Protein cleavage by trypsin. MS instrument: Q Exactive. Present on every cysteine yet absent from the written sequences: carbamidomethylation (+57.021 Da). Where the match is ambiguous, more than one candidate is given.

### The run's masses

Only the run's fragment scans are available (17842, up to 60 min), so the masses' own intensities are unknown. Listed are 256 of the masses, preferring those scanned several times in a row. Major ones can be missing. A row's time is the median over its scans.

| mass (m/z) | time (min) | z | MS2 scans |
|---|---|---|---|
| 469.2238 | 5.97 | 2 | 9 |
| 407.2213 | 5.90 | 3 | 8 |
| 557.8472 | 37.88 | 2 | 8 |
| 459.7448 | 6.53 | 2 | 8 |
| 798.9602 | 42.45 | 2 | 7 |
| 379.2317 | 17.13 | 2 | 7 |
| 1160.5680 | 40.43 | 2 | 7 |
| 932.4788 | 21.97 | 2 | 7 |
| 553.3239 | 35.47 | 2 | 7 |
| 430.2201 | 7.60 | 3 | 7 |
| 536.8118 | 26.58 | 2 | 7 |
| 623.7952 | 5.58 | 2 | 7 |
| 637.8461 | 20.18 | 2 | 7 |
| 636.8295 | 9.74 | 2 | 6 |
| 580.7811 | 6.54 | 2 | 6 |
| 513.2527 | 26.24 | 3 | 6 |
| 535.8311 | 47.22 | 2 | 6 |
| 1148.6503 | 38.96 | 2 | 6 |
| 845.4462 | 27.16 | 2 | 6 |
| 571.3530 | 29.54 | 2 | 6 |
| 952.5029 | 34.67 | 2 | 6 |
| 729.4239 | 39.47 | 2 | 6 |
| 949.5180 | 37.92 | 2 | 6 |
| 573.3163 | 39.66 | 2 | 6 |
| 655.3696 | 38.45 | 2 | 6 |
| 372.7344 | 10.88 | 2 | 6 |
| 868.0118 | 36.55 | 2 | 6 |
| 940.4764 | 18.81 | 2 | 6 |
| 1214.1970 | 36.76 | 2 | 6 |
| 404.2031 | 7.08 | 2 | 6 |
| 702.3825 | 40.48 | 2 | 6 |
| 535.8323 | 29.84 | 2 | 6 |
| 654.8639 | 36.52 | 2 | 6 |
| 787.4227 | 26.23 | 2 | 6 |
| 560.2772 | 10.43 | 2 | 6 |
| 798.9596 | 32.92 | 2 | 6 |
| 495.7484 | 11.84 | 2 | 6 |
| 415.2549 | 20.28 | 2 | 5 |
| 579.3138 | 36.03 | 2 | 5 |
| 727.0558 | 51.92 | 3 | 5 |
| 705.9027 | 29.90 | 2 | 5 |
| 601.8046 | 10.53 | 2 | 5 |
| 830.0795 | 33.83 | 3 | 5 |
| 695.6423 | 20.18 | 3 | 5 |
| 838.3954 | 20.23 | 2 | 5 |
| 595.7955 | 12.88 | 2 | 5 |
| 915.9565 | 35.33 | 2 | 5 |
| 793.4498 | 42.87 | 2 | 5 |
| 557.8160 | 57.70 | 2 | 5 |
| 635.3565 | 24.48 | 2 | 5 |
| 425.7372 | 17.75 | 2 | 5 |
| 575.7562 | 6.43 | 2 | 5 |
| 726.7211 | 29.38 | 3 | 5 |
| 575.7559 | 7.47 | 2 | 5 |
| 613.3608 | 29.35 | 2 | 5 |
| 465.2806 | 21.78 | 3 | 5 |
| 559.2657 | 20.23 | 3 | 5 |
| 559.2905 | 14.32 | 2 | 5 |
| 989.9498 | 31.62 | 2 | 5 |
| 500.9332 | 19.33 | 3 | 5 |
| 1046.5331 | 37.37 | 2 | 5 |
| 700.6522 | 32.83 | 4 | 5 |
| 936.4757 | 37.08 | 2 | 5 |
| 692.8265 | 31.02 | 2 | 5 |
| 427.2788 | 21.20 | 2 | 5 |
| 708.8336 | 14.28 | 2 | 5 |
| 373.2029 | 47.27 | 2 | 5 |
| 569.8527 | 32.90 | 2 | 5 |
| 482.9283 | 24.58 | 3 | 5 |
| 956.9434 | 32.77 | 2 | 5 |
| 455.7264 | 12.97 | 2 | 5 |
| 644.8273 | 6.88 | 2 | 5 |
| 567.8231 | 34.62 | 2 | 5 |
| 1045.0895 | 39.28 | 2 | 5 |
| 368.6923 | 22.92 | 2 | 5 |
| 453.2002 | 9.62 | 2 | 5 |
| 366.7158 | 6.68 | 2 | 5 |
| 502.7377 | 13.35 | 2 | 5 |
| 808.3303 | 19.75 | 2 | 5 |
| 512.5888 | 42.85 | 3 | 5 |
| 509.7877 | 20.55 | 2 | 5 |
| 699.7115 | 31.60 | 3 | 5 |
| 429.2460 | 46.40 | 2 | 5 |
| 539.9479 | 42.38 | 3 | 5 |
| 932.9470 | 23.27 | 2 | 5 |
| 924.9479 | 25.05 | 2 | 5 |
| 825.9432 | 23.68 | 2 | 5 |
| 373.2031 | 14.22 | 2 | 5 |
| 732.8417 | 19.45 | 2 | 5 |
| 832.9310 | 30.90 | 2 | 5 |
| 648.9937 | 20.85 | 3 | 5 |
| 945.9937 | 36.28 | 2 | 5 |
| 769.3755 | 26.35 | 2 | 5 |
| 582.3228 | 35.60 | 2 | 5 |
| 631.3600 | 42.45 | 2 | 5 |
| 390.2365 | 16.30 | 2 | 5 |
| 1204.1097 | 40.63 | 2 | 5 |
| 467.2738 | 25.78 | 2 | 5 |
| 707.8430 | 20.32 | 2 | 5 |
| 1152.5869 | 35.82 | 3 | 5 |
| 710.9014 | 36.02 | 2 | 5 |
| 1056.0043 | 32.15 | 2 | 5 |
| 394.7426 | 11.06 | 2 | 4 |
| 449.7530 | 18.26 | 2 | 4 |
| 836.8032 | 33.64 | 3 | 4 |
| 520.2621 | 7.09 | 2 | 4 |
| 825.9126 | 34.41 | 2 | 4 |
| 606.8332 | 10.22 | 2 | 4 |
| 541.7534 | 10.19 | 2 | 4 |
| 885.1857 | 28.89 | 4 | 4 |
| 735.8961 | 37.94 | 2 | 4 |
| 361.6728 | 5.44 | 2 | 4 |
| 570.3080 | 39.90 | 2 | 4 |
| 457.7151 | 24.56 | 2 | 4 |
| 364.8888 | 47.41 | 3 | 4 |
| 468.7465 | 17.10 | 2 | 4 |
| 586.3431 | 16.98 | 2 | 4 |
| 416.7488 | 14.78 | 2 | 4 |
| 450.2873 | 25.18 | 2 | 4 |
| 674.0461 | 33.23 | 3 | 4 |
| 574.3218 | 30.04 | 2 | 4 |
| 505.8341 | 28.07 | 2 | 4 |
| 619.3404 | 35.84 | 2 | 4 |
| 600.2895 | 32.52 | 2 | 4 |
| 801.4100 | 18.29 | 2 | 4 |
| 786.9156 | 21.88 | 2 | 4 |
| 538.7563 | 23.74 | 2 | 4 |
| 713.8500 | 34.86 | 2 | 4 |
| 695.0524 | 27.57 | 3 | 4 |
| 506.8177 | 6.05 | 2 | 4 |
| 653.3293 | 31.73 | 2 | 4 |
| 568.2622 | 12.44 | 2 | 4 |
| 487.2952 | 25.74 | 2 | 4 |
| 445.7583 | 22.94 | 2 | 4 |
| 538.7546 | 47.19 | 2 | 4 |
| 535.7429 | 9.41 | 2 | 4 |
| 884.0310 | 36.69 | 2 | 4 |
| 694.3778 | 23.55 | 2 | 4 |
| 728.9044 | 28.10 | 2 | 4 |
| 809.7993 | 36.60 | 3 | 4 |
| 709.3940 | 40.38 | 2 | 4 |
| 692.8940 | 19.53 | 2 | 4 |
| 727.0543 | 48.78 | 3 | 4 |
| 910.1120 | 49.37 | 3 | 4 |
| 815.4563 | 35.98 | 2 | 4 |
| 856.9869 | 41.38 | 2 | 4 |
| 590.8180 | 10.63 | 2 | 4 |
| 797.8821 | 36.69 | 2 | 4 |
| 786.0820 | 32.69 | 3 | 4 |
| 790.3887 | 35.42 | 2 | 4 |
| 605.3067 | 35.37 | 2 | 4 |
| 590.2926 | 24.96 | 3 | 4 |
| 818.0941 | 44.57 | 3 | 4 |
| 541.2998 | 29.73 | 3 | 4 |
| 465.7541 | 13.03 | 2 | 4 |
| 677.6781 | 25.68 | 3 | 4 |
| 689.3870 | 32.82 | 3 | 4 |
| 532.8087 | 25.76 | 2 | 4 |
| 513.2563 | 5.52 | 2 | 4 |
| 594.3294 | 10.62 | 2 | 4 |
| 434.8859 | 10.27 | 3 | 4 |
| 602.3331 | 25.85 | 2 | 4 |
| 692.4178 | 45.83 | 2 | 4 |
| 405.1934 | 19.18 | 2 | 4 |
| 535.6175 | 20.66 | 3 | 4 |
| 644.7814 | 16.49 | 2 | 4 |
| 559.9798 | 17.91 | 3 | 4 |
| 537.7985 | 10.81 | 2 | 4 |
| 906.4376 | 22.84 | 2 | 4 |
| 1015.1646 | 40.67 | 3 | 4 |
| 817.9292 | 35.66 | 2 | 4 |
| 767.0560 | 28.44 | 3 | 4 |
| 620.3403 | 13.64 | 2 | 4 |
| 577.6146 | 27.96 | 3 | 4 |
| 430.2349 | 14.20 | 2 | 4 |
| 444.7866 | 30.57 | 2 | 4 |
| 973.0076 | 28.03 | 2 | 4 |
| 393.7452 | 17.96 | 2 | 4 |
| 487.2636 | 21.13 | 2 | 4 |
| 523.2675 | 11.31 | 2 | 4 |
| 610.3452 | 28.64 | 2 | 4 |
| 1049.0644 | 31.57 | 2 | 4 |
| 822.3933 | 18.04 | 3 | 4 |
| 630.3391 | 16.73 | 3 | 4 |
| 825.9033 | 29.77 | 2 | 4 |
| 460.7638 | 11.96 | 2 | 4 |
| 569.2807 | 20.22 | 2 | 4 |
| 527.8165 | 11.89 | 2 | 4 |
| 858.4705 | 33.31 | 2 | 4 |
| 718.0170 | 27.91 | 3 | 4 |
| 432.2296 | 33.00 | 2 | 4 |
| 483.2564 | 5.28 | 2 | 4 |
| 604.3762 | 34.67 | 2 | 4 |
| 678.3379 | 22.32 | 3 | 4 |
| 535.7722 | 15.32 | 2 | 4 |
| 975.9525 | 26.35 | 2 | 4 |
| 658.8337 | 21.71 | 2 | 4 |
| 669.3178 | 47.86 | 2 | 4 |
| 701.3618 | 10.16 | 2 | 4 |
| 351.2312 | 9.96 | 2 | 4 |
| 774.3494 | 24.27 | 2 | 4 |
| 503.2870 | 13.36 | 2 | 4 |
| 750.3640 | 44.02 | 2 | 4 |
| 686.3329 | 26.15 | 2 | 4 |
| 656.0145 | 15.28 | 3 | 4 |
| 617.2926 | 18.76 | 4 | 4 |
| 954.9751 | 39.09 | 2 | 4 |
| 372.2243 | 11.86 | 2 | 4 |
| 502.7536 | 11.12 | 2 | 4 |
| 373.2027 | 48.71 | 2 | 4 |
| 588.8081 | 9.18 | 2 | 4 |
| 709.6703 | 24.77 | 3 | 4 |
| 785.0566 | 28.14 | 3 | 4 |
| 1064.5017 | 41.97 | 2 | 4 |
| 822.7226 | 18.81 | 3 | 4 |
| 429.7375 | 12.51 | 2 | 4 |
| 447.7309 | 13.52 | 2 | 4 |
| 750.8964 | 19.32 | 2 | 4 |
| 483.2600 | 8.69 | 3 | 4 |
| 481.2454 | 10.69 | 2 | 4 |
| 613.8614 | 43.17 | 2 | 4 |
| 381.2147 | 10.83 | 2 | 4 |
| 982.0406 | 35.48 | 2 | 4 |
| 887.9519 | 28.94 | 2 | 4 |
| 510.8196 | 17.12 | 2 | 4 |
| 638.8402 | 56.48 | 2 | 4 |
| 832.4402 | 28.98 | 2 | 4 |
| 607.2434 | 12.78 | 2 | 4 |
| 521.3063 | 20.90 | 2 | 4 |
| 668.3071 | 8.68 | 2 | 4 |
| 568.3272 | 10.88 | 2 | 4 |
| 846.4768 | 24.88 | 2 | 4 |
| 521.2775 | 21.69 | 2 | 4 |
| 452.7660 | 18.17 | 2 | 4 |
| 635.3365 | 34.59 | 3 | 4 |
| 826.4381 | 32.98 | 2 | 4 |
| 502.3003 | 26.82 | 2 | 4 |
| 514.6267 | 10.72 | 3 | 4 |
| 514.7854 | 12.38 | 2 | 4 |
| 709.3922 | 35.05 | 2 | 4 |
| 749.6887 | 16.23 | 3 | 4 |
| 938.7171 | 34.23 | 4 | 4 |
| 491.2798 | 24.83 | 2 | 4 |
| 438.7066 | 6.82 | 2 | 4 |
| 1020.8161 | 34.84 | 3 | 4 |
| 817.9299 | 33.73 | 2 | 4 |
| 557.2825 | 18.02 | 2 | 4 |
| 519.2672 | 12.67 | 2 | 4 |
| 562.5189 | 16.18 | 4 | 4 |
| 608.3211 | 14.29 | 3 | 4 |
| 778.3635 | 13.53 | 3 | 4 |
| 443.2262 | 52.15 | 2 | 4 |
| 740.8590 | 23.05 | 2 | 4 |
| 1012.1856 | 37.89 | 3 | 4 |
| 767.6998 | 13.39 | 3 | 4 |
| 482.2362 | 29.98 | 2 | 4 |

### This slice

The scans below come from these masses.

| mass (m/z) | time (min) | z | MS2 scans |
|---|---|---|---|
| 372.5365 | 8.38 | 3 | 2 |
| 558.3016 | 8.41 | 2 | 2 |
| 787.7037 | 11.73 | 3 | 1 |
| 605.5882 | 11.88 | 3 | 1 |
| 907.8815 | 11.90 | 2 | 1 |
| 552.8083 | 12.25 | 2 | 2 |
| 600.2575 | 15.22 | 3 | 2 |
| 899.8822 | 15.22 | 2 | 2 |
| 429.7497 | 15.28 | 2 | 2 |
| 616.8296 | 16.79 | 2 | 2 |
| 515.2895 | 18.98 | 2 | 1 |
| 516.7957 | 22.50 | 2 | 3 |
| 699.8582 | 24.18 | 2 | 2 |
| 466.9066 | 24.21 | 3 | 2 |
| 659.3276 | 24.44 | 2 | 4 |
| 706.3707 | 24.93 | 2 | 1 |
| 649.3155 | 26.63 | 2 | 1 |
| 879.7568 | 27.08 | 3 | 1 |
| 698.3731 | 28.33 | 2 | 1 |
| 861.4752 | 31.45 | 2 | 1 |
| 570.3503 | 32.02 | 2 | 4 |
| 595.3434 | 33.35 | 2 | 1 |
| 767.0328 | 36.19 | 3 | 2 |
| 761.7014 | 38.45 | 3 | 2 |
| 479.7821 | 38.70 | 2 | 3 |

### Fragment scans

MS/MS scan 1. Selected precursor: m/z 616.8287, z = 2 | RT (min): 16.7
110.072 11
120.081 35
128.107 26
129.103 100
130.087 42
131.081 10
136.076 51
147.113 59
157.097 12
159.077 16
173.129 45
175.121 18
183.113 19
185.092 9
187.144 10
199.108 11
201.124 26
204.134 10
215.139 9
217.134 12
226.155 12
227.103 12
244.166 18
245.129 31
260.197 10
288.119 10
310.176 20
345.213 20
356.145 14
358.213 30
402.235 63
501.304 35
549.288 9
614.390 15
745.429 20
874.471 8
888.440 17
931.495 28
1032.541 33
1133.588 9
Ranked matches:
  VTTGEMIVGPTK, probability 0.99
Fragment annotation: 129.103 = y1-H2O, 402.235 = y4, 147.113 = y1, 173.129 = a2, 130.087 = y1-NH3, 501.304 = y5, 1032.541 = y10, 931.495 = y9, 201.124 = b2, 745.429 = y7, 345.213 = y3, 183.113 = b2-H2O, 159.077 = int TG, 614.390 = y6, 157.097 = int VG, 199.108 = int PT, 288.119 = int TGE, 131.081 = int TG-CO, 1133.588 = y11, 874.471 = y8

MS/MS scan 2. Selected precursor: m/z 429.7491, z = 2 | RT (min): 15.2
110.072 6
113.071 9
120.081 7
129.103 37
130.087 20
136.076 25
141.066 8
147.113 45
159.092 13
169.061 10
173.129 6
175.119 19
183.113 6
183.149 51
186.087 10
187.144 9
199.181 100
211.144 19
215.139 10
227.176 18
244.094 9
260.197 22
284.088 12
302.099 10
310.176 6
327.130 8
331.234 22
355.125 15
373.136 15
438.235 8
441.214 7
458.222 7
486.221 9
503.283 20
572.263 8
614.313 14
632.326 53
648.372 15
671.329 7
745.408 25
Ranked matches:
  LLEGDALK, probability 0.95
Fragment annotation: 199.181 = a2, 632.326 = y6, 147.113 = y1, 129.103 = y1-H2O, 745.408 = y7, 331.234 = y3, 260.197 = y2, 503.283 = y5, 130.087 = y1-NH3, 227.176 = b2, 373.136 = int EGDA, 614.313 = y6-H2O, 284.088 = int EGD-H2O, 302.099 = int EGD, 244.094 = int GDA

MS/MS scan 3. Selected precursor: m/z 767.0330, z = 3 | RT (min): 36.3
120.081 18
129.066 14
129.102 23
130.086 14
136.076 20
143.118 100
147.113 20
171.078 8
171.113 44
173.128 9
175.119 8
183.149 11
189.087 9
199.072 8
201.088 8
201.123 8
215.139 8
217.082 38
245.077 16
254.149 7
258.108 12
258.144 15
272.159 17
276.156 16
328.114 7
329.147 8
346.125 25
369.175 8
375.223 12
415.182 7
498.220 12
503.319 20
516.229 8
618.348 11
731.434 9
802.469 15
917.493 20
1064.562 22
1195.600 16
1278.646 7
Ranked matches: no confident match

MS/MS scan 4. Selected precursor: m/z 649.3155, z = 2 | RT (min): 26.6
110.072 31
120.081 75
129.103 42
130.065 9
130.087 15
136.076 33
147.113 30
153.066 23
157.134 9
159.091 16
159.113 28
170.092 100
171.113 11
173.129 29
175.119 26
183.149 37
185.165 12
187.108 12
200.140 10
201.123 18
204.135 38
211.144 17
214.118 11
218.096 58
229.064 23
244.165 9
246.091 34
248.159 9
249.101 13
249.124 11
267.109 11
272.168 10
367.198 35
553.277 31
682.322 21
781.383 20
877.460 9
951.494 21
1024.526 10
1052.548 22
Ranked matches:
  NMTGLVEWYGK, probability 0.99
Fragment annotation: 218.096 = a2, 129.103 = y1-H2O, 204.135 = y2, 367.198 = y3, 246.091 = b2, 136.076 = immonium Y, 553.277 = y4, 147.113 = y1, 229.064 = b2-NH3, 1052.548 = y9, 682.322 = y5, 951.494 = y8, 781.383 = y6, 159.091 = immonium W, 130.087 = y1-NH3, 187.108 = y2-NH3, 171.113 = int GL

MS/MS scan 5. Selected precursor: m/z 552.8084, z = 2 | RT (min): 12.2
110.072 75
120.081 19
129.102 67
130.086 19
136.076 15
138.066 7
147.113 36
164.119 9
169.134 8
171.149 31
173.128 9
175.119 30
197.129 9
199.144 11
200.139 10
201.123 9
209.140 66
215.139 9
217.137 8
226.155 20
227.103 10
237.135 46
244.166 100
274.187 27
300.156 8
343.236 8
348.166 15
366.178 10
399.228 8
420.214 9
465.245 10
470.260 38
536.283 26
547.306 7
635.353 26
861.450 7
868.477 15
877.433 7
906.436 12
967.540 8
Ranked matches: not identified

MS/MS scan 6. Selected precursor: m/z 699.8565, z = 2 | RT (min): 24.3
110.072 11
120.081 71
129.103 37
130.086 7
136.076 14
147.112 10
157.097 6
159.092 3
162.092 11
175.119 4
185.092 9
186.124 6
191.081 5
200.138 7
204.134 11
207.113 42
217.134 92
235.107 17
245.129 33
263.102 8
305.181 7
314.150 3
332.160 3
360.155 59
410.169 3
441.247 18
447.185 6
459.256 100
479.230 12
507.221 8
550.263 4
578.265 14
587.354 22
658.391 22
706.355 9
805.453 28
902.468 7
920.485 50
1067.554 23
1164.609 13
Ranked matches:
  FSPFDFAKPGTGK, probability 0.99
Fragment annotation: 459.256 = y5, 217.134 = int PF-CO, 120.081 = immonium F, 360.155 = int PFD, 920.485 = y9, 207.113 = a2, 129.103 = y1-H2O, 245.129 = int PF, 805.453 = y8, 1067.554 = y10, 658.391 = y7, 587.354 = y6, 441.247 = y5-H2O, 235.107 = b2, 578.265 = int PFDFA, 1164.609 = y11, 479.230 = b4, 204.134 = y2, 147.112 = y1, 706.355 = int PFDFAK, 185.092 = int SP, 263.102 = int FD, 507.221 = int PFDF, 902.468 = y9-H2O, 305.181 = y3, 200.138 = int AK, 130.086 = y1-NH3, 157.097 = int SP-CO, 447.185 = int SPFD, 186.124 = y2-H2O, 410.169 = int FDF, 314.150 = b3-H2O, 332.160 = b3

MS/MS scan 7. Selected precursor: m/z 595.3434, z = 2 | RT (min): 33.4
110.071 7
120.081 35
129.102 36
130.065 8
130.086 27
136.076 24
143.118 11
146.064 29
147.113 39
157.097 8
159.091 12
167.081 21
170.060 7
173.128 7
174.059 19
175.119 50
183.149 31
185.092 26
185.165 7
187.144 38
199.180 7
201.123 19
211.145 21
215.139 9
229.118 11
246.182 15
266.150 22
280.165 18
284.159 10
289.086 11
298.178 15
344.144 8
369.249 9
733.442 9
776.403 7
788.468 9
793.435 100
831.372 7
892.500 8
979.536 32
Ranked matches:
  LPSVPLNFFR, probability 0.45
  LPSVPINFFR, probability 0.45
Fragment annotation under the best match: 793.435 = y6, 175.119 = y1, 120.081 = immonium F, 979.536 = y8, 183.149 = a2, 185.092 = int PS, 266.150 = int PSV-H2O, 167.081 = int PS-H2O, 211.145 = b2, 280.165 = b3-H2O, 298.178 = b3, 284.159 = int PSV, 892.500 = y7, 157.097 = int PS-CO, 776.403 = y6-NH3

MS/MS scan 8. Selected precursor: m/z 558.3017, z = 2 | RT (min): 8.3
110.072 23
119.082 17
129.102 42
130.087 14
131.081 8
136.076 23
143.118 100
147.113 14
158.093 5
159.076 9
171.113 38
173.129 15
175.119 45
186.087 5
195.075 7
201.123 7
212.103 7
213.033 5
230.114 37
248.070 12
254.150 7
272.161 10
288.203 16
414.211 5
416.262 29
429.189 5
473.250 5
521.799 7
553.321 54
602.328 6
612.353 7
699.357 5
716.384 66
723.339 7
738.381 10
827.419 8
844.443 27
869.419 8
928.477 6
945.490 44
Ranked matches:
  GITQYHQIR, probability 0.99
Fragment annotation: 143.118 = a2, 716.384 = y5, 553.321 = y4, 175.119 = y1, 945.490 = y7, 171.113 = b2, 230.114 = int TQ, 416.262 = y3, 844.443 = y6, 136.076 = immonium Y, 110.072 = immonium H, 288.203 = y2, 272.161 = b3, 827.419 = y6-NH3, 212.103 = int TQ-H2O, 254.150 = b3-H2O, 414.211 = y6-NH3++, 473.250 = y7++, 699.357 = y5-NH3, 158.093 = y1-NH3, 429.189 = int QYH

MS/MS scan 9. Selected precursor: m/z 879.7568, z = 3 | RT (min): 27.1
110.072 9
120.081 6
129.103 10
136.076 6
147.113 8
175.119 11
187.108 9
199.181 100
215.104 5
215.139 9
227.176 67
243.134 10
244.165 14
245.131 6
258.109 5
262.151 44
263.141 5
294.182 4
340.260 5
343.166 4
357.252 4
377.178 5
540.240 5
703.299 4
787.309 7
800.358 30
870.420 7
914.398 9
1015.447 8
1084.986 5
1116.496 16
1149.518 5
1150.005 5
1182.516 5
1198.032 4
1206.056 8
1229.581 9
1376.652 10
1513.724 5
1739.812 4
Ranked matches:
  IIIESNNNPEHFLTTNPYYDSR, probability 0.99
Fragment annotation: 199.181 = a2, 227.176 = b2, 262.151 = y2, 800.358 = y6, 1116.496 = y9, 175.119 = y1, 243.134 = int IE, 1376.652 = y11, 914.398 = y7, 1229.581 = y10, 110.072 = immonium H, 215.139 = int LT, 1015.447 = y8, 1206.056 = y20++, 136.076 = immonium Y, 120.081 = immonium F, 340.260 = b3, 540.240 = y4, 1149.518 = y19++, 377.178 = y3, 1513.724 = y12, 1084.986 = y18++, 1739.812 = y14, 703.299 = y5

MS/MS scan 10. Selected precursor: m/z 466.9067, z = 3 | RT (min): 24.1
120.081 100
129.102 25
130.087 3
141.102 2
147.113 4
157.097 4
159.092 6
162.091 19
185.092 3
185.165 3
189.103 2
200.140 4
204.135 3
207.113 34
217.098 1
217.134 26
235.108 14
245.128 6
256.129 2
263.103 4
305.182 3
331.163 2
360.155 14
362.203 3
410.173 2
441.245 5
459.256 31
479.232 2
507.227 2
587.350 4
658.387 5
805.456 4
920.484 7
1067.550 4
Same neutral mass as scan 6, at another charge and at about the same time. The peaks in common include scan 6's y2, y3, y5, y6, y7, y8, y9 and y10.
Ranked matches:
  FSPFDFAKPGTGK, probability 0.99
Fragment annotation: 120.081 = immonium F, 207.113 = a2, 459.256 = y5, 217.134 = int PF-CO, 129.102 = y1-H2O, 360.155 = int PFD, 235.108 = b2, 920.484 = y9, 245.128 = int PF, 441.245 = y5-H2O, 658.387 = y7, 263.103 = int FD, 157.097 = int SP-CO, 587.350 = y6, 1067.550 = y10, 805.456 = y8, 147.113 = y1, 200.140 = int AK, 130.087 = y1-NH3, 204.135 = y2, 305.182 = y3, 362.203 = y4, 185.092 = int SP, 479.232 = b4, 410.173 = int FDF, 256.129 = int PGT, 507.227 = int PFDF, 217.098 = b2-H2O

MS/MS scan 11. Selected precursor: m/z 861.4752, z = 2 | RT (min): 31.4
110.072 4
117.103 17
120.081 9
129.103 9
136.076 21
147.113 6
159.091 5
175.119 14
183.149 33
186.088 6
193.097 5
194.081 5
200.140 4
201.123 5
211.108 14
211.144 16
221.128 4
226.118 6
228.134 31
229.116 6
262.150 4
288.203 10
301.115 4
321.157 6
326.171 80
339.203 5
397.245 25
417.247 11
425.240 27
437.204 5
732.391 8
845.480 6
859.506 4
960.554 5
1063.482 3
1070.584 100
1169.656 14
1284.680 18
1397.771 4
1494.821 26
Ranked matches:
  VQPIEVPQISVDELR, probability 0.90
Fragment annotation: 326.171 = int EVP, 228.134 = b2, 1494.821 = y13, 1284.680 = y11, 211.108 = b2-NH3, 175.119 = y1, 417.247 = y3, 288.203 = y2, 339.203 = int QPI, 200.140 = a2, 1397.771 = y12

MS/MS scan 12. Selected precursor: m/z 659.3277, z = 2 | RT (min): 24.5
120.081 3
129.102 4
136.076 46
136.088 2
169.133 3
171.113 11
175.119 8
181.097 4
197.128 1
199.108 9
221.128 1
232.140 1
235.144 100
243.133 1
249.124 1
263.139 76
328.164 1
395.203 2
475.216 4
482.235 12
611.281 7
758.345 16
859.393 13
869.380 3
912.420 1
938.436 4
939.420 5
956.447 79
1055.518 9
Ranked matches: not identified

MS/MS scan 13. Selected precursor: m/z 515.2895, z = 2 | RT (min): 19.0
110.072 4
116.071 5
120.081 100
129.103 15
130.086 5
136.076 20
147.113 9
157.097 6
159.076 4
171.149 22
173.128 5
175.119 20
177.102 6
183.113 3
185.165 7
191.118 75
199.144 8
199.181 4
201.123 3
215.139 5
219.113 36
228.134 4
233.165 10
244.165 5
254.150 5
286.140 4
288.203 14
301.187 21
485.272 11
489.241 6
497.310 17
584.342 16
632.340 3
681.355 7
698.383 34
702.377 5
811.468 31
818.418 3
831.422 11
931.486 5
Ranked matches:
  AFLNSPVGPK, probability 0.99
Fragment annotation: 120.081 = immonium F, 191.118 = a2, 219.113 = b2, 698.383 = y7, 811.468 = y8, 301.187 = y3, 497.310 = y5, 584.342 = y6, 129.103 = y1-H2O, 147.113 = y1, 681.355 = y7-NH3, 157.097 = int VG, 244.165 = y2, 130.086 = y1-NH3, 254.150 = int PVG, 228.134 = int LN

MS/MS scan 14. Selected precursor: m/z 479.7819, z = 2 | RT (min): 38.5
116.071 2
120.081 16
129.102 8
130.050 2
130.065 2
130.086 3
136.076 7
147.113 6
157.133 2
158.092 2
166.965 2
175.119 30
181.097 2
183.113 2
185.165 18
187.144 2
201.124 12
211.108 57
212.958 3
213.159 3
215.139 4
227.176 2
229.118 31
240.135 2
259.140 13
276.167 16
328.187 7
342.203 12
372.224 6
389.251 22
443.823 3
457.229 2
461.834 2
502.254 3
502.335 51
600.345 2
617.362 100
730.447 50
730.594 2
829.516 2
Ranked matches:
  (ac)-SVIDILTR, probability 0.99
Fragment annotation: 617.362 = y5, 211.108 = b2-H2O, 502.335 = y4, 730.447 = y6, 229.118 = b2, 175.119 = y1, 389.251 = y3, 185.165 = int VI-CO, 276.167 = y2, 259.140 = y2-NH3, 201.124 = a2, 342.203 = b3, 328.187 = int VID, 372.224 = y3-NH3, 215.139 = int LT, 213.159 = int VI, 227.176 = int IL, 158.092 = y1-NH3, 457.229 = b4, 829.516 = y7, 130.050 = b1, 187.144 = int LT-CO

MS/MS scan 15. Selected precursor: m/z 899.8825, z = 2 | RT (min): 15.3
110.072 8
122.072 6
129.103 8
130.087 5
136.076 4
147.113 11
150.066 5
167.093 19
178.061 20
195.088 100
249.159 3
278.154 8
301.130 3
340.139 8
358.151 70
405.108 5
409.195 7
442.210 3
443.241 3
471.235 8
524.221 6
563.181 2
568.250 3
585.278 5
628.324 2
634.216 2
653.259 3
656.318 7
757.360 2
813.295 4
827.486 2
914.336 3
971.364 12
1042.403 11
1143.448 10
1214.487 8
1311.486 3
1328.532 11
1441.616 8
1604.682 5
Ranked matches:
  GHYLNATAGTCEDMMK, probability 0.99
Fragment annotation: 195.088 = b2, 358.151 = b3, 167.093 = a2, 971.364 = y8, 1328.532 = y12, 1042.403 = y9, 147.113 = y1, 1143.448 = y10, 471.235 = b4, 129.103 = y1-H2O, 340.139 = b3-H2O, 110.072 = immonium H, 278.154 = y2, 1214.487 = y11, 1441.616 = y13, 409.195 = y3, 656.318 = b6, 524.221 = y4, 1604.682 = y14, 130.087 = y1-NH3, 405.108 = int CED, 585.278 = b5, 813.295 = y6, 136.076 = immonium Y, 443.241 = a4, 653.259 = y5, 568.250 = b5-NH3, 914.336 = y7, 301.130 = int HY, 628.324 = a6, 757.360 = b7

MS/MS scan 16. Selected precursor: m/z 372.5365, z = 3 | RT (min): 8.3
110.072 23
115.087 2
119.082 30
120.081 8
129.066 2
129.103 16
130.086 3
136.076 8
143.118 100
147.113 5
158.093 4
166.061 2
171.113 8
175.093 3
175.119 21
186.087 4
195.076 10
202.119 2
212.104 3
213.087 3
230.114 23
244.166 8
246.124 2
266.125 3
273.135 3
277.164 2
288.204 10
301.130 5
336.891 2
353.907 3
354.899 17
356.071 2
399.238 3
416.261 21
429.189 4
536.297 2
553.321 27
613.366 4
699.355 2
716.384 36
The same neutral mass as scan 8, in a different charge state and at about the same time. The peaks in common include scan 8's b2, y1, y2, y3, y4 and y5.
Ranked matches:
  GITQYHQIR, probability 0.99
Fragment annotation: 143.118 = a2, 716.384 = y5, 553.321 = y4, 110.072 = immonium H, 230.114 = int TQ, 416.261 = y3, 175.119 = y1, 288.204 = y2, 171.113 = b2, 244.166 = a3, 136.076 = immonium Y, 301.130 = int YH, 158.093 = y1-NH3, 429.189 = int QYH, 266.125 = int HQ, 399.238 = y3-NH3, 212.104 = int TQ-H2O, 273.135 = int YH-CO, 202.119 = int TQ-CO, 277.164 = y4++, 536.297 = y4-NH3, 699.355 = y5-NH3

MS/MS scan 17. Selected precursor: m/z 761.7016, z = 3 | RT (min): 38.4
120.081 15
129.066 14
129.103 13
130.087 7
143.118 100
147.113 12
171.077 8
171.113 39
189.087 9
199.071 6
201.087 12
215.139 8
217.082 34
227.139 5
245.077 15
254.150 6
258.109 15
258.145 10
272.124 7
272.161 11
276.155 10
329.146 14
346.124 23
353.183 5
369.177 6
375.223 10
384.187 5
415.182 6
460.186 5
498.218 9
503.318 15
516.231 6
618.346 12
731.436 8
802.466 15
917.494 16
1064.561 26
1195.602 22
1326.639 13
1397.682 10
Ranked matches: no reliable match

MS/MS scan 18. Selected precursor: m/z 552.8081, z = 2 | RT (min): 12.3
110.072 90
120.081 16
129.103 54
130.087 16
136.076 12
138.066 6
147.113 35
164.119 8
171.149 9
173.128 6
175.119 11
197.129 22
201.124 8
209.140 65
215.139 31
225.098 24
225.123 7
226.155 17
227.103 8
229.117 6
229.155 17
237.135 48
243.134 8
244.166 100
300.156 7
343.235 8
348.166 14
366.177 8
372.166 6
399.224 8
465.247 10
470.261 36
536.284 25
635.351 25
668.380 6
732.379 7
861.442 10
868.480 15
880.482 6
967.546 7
Ranked matches: no reliable match

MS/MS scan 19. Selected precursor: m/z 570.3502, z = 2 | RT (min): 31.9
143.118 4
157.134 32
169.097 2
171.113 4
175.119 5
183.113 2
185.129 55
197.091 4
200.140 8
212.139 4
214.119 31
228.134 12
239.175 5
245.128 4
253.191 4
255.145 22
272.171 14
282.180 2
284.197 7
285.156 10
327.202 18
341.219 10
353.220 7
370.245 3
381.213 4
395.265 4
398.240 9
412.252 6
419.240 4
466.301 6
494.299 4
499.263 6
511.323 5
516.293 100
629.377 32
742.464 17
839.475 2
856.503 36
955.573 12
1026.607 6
Ranked matches:
  LAVNLIPFPR, probability 0.99
Fragment annotation: 516.293 = y4, 185.129 = b2, 856.503 = y7, 157.134 = a2, 629.377 = y5, 214.119 = int VN, 255.145 = y2-NH3, 327.202 = int VNL, 742.464 = y6, 272.171 = y2, 955.573 = y8, 228.134 = int NL, 285.156 = int AVN, 341.219 = int NLI, 398.240 = b4, 200.140 = int NL-CO, 284.197 = b3, 499.263 = y4-NH3, 1026.607 = y9, 175.119 = y1, 511.323 = b5, 381.213 = b4-NH3, 419.240 = y3, 245.128 = int PF, 171.113 = int AV, 494.299 = b5-NH3, 143.118 = int AV-CO, 370.245 = a4, 839.475 = y7-NH3

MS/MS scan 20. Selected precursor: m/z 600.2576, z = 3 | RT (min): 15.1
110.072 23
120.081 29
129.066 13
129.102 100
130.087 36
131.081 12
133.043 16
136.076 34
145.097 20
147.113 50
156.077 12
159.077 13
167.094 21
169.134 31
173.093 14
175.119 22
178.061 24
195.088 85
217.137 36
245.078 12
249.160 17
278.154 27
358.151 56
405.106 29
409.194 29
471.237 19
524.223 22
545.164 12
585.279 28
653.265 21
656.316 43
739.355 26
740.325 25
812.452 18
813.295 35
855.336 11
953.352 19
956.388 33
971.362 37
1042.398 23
The same neutral mass as scan 15, at another charge and at about the same time. Recurring here: that scan's y1, y2, y3, y4, y5, y6, y8 and y9.
Ranked matches:
  GHYLNATAGTCEDMMK, probability 0.99
Fragment annotation: 129.102 = y1-H2O, 195.088 = b2, 358.151 = b3, 147.113 = y1, 656.316 = b6, 971.362 = y8, 130.087 = y1-NH3, 813.295 = y6, 136.076 = immonium Y, 409.194 = y3, 405.106 = int CED, 585.279 = b5, 278.154 = y2, 739.355 = b7-H2O, 1042.398 = y9, 110.072 = immonium H, 524.223 = y4, 167.094 = a2, 653.265 = y5, 145.097 = int AT-CO, 471.237 = b4, 953.352 = y8-H2O, 133.043 = immonium C(cam), 173.093 = int AT, 159.077 = int GT, 129.066 = int AG, 245.078 = int ED, 131.081 = int GT-CO

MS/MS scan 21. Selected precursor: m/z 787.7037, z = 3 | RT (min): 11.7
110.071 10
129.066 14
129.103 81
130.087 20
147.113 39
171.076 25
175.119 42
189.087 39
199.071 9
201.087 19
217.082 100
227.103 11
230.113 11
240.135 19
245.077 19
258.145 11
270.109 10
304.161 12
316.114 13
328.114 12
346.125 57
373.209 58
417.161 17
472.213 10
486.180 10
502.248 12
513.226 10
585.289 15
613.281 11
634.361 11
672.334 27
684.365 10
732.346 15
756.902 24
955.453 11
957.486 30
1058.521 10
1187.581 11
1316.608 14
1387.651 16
Ranked matches: none found

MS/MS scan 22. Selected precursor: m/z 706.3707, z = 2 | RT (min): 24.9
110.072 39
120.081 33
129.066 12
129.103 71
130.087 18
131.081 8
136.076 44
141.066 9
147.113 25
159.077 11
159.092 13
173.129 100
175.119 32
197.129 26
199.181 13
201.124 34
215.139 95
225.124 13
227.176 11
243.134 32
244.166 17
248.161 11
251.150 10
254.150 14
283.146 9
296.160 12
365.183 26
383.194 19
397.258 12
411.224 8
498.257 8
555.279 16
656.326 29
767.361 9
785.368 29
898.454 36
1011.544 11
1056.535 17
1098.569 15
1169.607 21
Ranked matches:
  EIASLLETGSYTK, probability 0.99
Fragment annotation: 173.129 = int SL-CO, 215.139 = a2, 129.103 = y1-H2O, 136.076 = immonium Y, 898.454 = y8, 201.124 = int SL, 243.134 = b2, 785.368 = y7, 656.326 = y6, 147.113 = y1, 1169.607 = y11, 383.194 = b4-H2O, 130.087 = y1-NH3, 555.279 = y5, 1098.569 = y10, 199.181 = int LL-CO, 225.124 = b2-H2O, 296.160 = b3-H2O, 159.077 = int AS, 227.176 = int LL, 248.161 = y2, 1011.544 = y9, 141.066 = int AS-H2O, 767.361 = y7-H2O, 411.224 = y3, 498.257 = y4, 131.081 = int AS-CO

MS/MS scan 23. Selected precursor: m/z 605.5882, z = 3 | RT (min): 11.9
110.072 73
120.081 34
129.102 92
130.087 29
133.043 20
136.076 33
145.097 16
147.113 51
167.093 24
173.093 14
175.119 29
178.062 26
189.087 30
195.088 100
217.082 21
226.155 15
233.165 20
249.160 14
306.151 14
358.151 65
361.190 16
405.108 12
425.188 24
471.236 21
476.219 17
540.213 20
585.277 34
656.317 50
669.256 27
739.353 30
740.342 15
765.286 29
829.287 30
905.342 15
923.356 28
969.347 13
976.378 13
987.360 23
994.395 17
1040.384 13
Relative to scan 20, the neutral mass is about 15.99 Da heavier. The peaks in common include scan 20's b2, b3, b4, b5, b6 and y1. Shifted by that mass: scan 20's y3 to 425.188, y4 to 540.213, y5 to 669.256, y6 to 829.287, y8 to 987.360.
Ranked matches:
  GHYLNATAGTCEDMM(ox)K, probability 0.55
  GHYLNATAGTCEDM(ox)MK, probability 0.45
Fragment annotation under the best match: 195.088 = b2, 129.102 = y1-H2O, 110.072 = immonium H, 358.151 = b3, 147.113 = y1, 656.317 = b6, 585.277 = b5, 136.076 = immonium Y, 739.353 = b7-H2O, 829.287 = y6, 765.286 = y6-CH4SO, 130.087 = y1-NH3, 923.356 = y8-CH4SO, 669.256 = y5, 167.093 = a2, 425.188 = y3, 987.360 = y8, 471.236 = b4, 540.213 = y4, 133.043 = immonium C(cam), 476.219 = y4-CH4SO, 994.395 = y9-CH4SO, 145.097 = int AT-CO, 361.190 = y3-CH4SO, 740.342 = b7-NH3, 173.093 = int AT, 969.347 = y8-H2O, 1040.384 = y9-H2O, 405.108 = int CED

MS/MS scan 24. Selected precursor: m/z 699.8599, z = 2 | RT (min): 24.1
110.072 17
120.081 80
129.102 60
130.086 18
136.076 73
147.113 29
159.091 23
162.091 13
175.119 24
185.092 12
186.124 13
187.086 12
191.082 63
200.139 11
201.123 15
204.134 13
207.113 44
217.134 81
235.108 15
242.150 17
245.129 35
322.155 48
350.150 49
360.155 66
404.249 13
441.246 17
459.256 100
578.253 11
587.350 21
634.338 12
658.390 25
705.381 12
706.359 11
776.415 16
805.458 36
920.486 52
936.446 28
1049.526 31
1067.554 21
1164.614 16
The same precursor as scan 6 and at about the same time. Shared peaks include that scan's y2, y5, y6, y7, y8, y9, y10 and y11.
Ranked matches:
  FSPFDFAKPGTGK, probability 0.99
Fragment annotation: 459.256 = y5, 217.134 = int PF-CO, 120.081 = immonium F, 360.155 = int PFD, 129.102 = y1-H2O, 920.486 = y9, 207.113 = a2, 805.458 = y8, 245.129 = int PF, 147.113 = y1, 658.390 = y7, 1067.554 = y10, 587.350 = y6, 130.086 = y1-NH3, 441.246 = y5-H2O, 1164.614 = y11, 235.108 = b2, 204.134 = y2, 186.124 = y2-H2O, 185.092 = int SP, 706.359 = int PFDFAK, 200.139 = int AK

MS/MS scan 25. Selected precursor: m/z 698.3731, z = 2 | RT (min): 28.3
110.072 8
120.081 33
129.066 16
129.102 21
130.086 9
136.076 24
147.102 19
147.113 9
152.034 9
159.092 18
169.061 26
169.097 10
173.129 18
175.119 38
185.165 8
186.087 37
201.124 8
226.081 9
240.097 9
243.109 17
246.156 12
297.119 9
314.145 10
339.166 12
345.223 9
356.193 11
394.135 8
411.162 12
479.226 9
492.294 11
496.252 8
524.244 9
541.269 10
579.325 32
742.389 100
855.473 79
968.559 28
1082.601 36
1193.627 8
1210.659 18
Ranked matches:
  GQQNLIYSFVAR, probability 0.99
Fragment annotation: 742.389 = y6, 855.473 = y7, 175.119 = y1, 186.087 = b2, 1082.601 = y9, 120.081 = immonium F, 579.325 = y5, 968.559 = y8, 169.061 = b2-NH3, 136.076 = immonium Y, 1210.659 = y10, 243.109 = int QN, 246.156 = y2, 411.162 = b4-NH3, 356.193 = int QNL, 492.294 = y4, 541.269 = b5, 314.145 = b3, 297.119 = b3-NH3, 345.223 = y3, 524.244 = b5-NH3, 1193.627 = y10-NH3

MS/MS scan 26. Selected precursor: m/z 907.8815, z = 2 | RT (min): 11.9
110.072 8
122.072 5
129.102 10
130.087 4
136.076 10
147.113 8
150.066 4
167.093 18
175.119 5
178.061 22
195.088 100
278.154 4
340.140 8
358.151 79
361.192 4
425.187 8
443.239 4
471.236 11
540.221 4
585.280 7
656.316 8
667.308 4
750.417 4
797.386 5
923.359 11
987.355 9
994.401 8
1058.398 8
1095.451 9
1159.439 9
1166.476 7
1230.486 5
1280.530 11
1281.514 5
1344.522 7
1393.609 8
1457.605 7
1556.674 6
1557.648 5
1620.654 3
Relative to scan 20, this peptide measures about 16.00 Da heavier. Shared peaks include that scan's b2, b3, b4, b5, b6, y1 and y2. Shifted by that mass: that scan's y3 to 425.187, y4 to 540.221, y8 to 987.355, y9 to 1058.398.
Ranked matches:
  GHYLNATAGTCEDM(ox)MK, probability 0.95
  GHYLNATAGTCEDMM(ox)K, probability 0.05
Fragment annotation under the best match: 195.088 = b2, 358.151 = b3, 167.093 = a2, 1280.530 = y12-CH4SO, 923.359 = y8-CH4SO, 471.236 = b4, 129.102 = y1-H2O, 136.076 = immonium Y, 987.355 = y8, 1095.451 = y10-CH4SO, 1159.439 = y10, 656.316 = b6, 994.401 = y9-CH4SO, 340.140 = b3-H2O, 110.072 = immonium H, 1393.609 = y13-CH4SO, 1058.398 = y9, 147.113 = y1, 425.187 = y3, 1344.522 = y12, 585.280 = b5, 1457.605 = y13, 1166.476 = y11-CH4SO, 1556.674 = y14-CH4SO, 1230.486 = y11, 443.239 = a4, 540.221 = y4, 361.192 = y3-CH4SO, 130.087 = y1-NH3, 278.154 = y2, 1620.654 = y14

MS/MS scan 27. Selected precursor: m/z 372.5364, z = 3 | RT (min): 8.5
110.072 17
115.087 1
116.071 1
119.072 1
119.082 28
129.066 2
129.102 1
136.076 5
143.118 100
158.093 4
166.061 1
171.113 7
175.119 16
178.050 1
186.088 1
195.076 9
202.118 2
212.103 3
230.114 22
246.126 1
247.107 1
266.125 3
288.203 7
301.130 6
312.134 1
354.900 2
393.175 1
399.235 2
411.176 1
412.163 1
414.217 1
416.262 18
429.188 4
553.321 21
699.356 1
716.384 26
The same precursor as scan 16 and at about the same time. Shared peaks include that scan's b2, y1, y2, y3, y4 and y5.
Ranked matches:
  GITQYHQIR, probability 0.99
Fragment annotation: 143.118 = a2, 716.384 = y5, 230.114 = int TQ, 553.321 = y4, 416.262 = y3, 110.072 = immonium H, 175.119 = y1, 171.113 = b2, 288.203 = y2, 301.130 = int YH, 136.076 = immonium Y, 158.093 = y1-NH3, 429.188 = int QYH, 212.103 = int TQ-H2O, 266.125 = int HQ, 399.235 = y3-NH3, 202.118 = int TQ-CO, 699.356 = y5-NH3, 393.175 = int TQY

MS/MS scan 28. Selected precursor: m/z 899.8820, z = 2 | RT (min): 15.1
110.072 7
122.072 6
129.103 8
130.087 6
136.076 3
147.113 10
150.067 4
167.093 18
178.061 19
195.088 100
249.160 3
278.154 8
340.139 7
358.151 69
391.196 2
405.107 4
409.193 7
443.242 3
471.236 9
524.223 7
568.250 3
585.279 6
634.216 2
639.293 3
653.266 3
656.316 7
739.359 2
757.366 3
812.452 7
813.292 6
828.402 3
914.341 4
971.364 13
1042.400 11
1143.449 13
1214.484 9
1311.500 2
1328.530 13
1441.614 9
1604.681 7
Same precursor as scan 15 and at about the same time. Recurring here: scan 15's y7, y8, y9, y10, y11, y12, y13 and y14.
Ranked matches:
  GHYLNATAGTCEDMMK, probability 0.99
Fragment annotation: 195.088 = b2, 358.151 = b3, 167.093 = a2, 1328.530 = y12, 971.364 = y8, 1143.449 = y10, 1042.400 = y9, 147.113 = y1, 471.236 = b4, 1214.484 = y11, 1441.614 = y13, 129.103 = y1-H2O, 278.154 = y2, 409.193 = y3, 340.139 = b3-H2O, 110.072 = immonium H, 1604.681 = y14, 656.316 = b6, 524.223 = y4, 585.279 = b5, 813.292 = y6, 130.087 = y1-NH3, 405.107 = int CED, 914.341 = y7, 136.076 = immonium Y, 568.250 = b5-NH3, 653.266 = y5, 757.366 = b7, 639.293 = b6-NH3, 443.242 = a4, 828.402 = b8, 1311.500 = y12-NH3, 391.196 = int YLN, 739.359 = b7-H2O

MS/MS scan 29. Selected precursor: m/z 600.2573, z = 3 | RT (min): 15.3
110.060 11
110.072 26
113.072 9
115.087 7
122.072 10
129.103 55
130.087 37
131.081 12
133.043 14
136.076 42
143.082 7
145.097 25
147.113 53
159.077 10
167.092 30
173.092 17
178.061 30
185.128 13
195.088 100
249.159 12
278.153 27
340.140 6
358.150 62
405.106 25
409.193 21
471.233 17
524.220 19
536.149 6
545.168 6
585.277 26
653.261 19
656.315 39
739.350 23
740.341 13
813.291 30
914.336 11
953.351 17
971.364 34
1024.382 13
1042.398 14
The same neutral mass as scan 15, at another charge and at about the same time. Recurring here: scan 15's y2, y3, y4, y5, y6, y7, y8 and y9.
Ranked matches:
  GHYLNATAGTCEDMMK, probability 0.99
Fragment annotation: 195.088 = b2, 358.150 = b3, 129.103 = y1-H2O, 147.113 = y1, 136.076 = immonium Y, 656.315 = b6, 130.087 = y1-NH3, 971.364 = y8, 813.291 = y6, 167.092 = a2, 278.153 = y2, 585.277 = b5, 110.072 = immonium H, 405.106 = int CED, 145.097 = int AT-CO, 739.350 = b7-H2O, 409.193 = y3, 653.261 = y5, 524.220 = y4, 953.351 = y8-H2O, 471.233 = b4, 173.092 = int AT, 133.043 = immonium C(cam), 1042.398 = y9, 1024.382 = y9-H2O, 740.341 = b7-NH3, 131.081 = int GT-CO, 914.336 = y7, 159.077 = int GT, 536.149 = int CEDM, 340.140 = b3-H2O

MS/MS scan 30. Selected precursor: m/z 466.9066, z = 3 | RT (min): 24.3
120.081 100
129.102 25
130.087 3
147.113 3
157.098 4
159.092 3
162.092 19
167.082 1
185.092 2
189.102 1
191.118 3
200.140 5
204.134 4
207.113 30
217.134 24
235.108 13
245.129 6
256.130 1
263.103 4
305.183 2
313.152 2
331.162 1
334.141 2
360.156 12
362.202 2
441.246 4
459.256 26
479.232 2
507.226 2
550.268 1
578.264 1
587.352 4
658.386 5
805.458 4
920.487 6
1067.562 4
Same precursor as scan 10 and at about the same time. Recurring here: scan 10's y3, y4, y5, y6, y7, y8, y9 and y10.
Ranked matches:
  FSPFDFAKPGTGK, probability 0.99
Fragment annotation: 120.081 = immonium F, 207.113 = a2, 459.256 = y5, 129.102 = y1-H2O, 217.134 = int PF-CO, 235.108 = b2, 360.156 = int PFD, 920.487 = y9, 245.129 = int PF, 658.386 = y7, 200.140 = int AK, 263.103 = int FD, 805.458 = y8, 157.098 = int SP-CO, 587.352 = y6, 441.246 = y5-H2O, 204.134 = y2, 1067.562 = y10, 147.113 = y1, 130.087 = y1-NH3, 185.092 = int SP, 362.202 = y4, 507.226 = int PFDF, 479.232 = b4, 313.152 = int PGTG, 334.141 = int DFA, 305.183 = y3, 256.130 = int PGT, 167.082 = int SP-H2O, 578.264 = int PFDFA

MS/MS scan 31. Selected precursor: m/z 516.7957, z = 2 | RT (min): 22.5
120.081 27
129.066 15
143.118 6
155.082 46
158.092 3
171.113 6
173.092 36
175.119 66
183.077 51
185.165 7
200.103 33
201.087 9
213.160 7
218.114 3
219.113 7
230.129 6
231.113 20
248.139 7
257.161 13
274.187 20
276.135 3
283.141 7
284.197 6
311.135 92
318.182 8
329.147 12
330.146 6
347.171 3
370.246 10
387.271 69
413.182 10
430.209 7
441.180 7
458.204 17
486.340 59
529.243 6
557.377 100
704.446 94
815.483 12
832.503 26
Ranked matches:
  AEQFAVLVR, probability 0.60
  EAQFAVLVR, probability 0.35
Fragment annotation under the best match: 557.377 = y5, 704.446 = y6, 311.135 = b3-H2O, 387.271 = y3, 175.119 = y1, 486.340 = y4, 183.077 = b2-H2O, 173.092 = a2, 120.081 = immonium F, 832.503 = y7, 274.187 = y2, 458.204 = b4-H2O, 257.161 = y2-NH3, 329.147 = b3, 815.483 = y7-NH3, 370.246 = y3-NH3, 201.087 = b2, 318.182 = int FAV, 213.160 = int VL, 185.165 = int VL-CO, 219.113 = int FA, 248.139 = int QF-CO, 529.243 = b5-H2O, 143.118 = int AV-CO, 171.113 = int AV, 284.197 = int AVL, 276.135 = int QF, 347.171 = int QFA, 158.092 = y1-NH3

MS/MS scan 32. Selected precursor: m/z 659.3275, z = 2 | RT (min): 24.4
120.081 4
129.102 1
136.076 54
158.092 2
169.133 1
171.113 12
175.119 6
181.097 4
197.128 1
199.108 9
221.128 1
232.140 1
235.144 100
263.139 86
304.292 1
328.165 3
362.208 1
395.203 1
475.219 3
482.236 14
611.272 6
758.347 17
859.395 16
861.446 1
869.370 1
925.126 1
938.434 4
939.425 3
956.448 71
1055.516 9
Ranked matches: unidentified

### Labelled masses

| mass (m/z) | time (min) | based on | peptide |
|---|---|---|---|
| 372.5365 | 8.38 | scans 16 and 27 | GITQYHQIR |
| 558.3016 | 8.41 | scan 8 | GITQYHQIR |
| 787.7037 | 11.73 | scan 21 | no label |
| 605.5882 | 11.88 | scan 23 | GHYLNATAGTCEDMM(ox)K (site uncertain) |
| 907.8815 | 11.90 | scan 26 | GHYLNATAGTCEDM(ox)MK (site uncertain) |
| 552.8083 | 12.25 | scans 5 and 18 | no label |
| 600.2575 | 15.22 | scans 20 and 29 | GHYLNATAGTCEDMMK |
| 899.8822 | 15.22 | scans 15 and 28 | GHYLNATAGTCEDMMK |
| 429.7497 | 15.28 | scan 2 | LLEGDALK |
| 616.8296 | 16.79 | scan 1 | VTTGEMIVGPTK |
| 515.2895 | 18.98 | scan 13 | AFLNSPVGPK |
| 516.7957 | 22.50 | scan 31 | AEQFAVLVR (uncertain) |
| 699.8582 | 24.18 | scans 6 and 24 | FSPFDFAKPGTGK |
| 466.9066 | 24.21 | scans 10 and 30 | FSPFDFAKPGTGK |
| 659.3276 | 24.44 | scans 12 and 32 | no label |
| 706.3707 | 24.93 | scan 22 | EIASLLETGSYTK |
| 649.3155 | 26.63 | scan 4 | NMTGLVEWYGK |
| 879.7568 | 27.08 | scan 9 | IIIESNNNPEHFLTTNPYYDSR |
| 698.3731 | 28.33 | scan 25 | GQQNLIYSFVAR |
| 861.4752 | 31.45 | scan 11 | VQPIEVPQISVDELR |
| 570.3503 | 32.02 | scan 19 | LAVNLIPFPR |
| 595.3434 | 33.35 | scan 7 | LPSVPLNFFR (I or L uncertain) |
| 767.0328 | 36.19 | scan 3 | no label |
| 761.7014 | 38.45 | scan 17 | no label |
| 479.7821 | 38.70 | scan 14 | (ac)-SVIDILTR |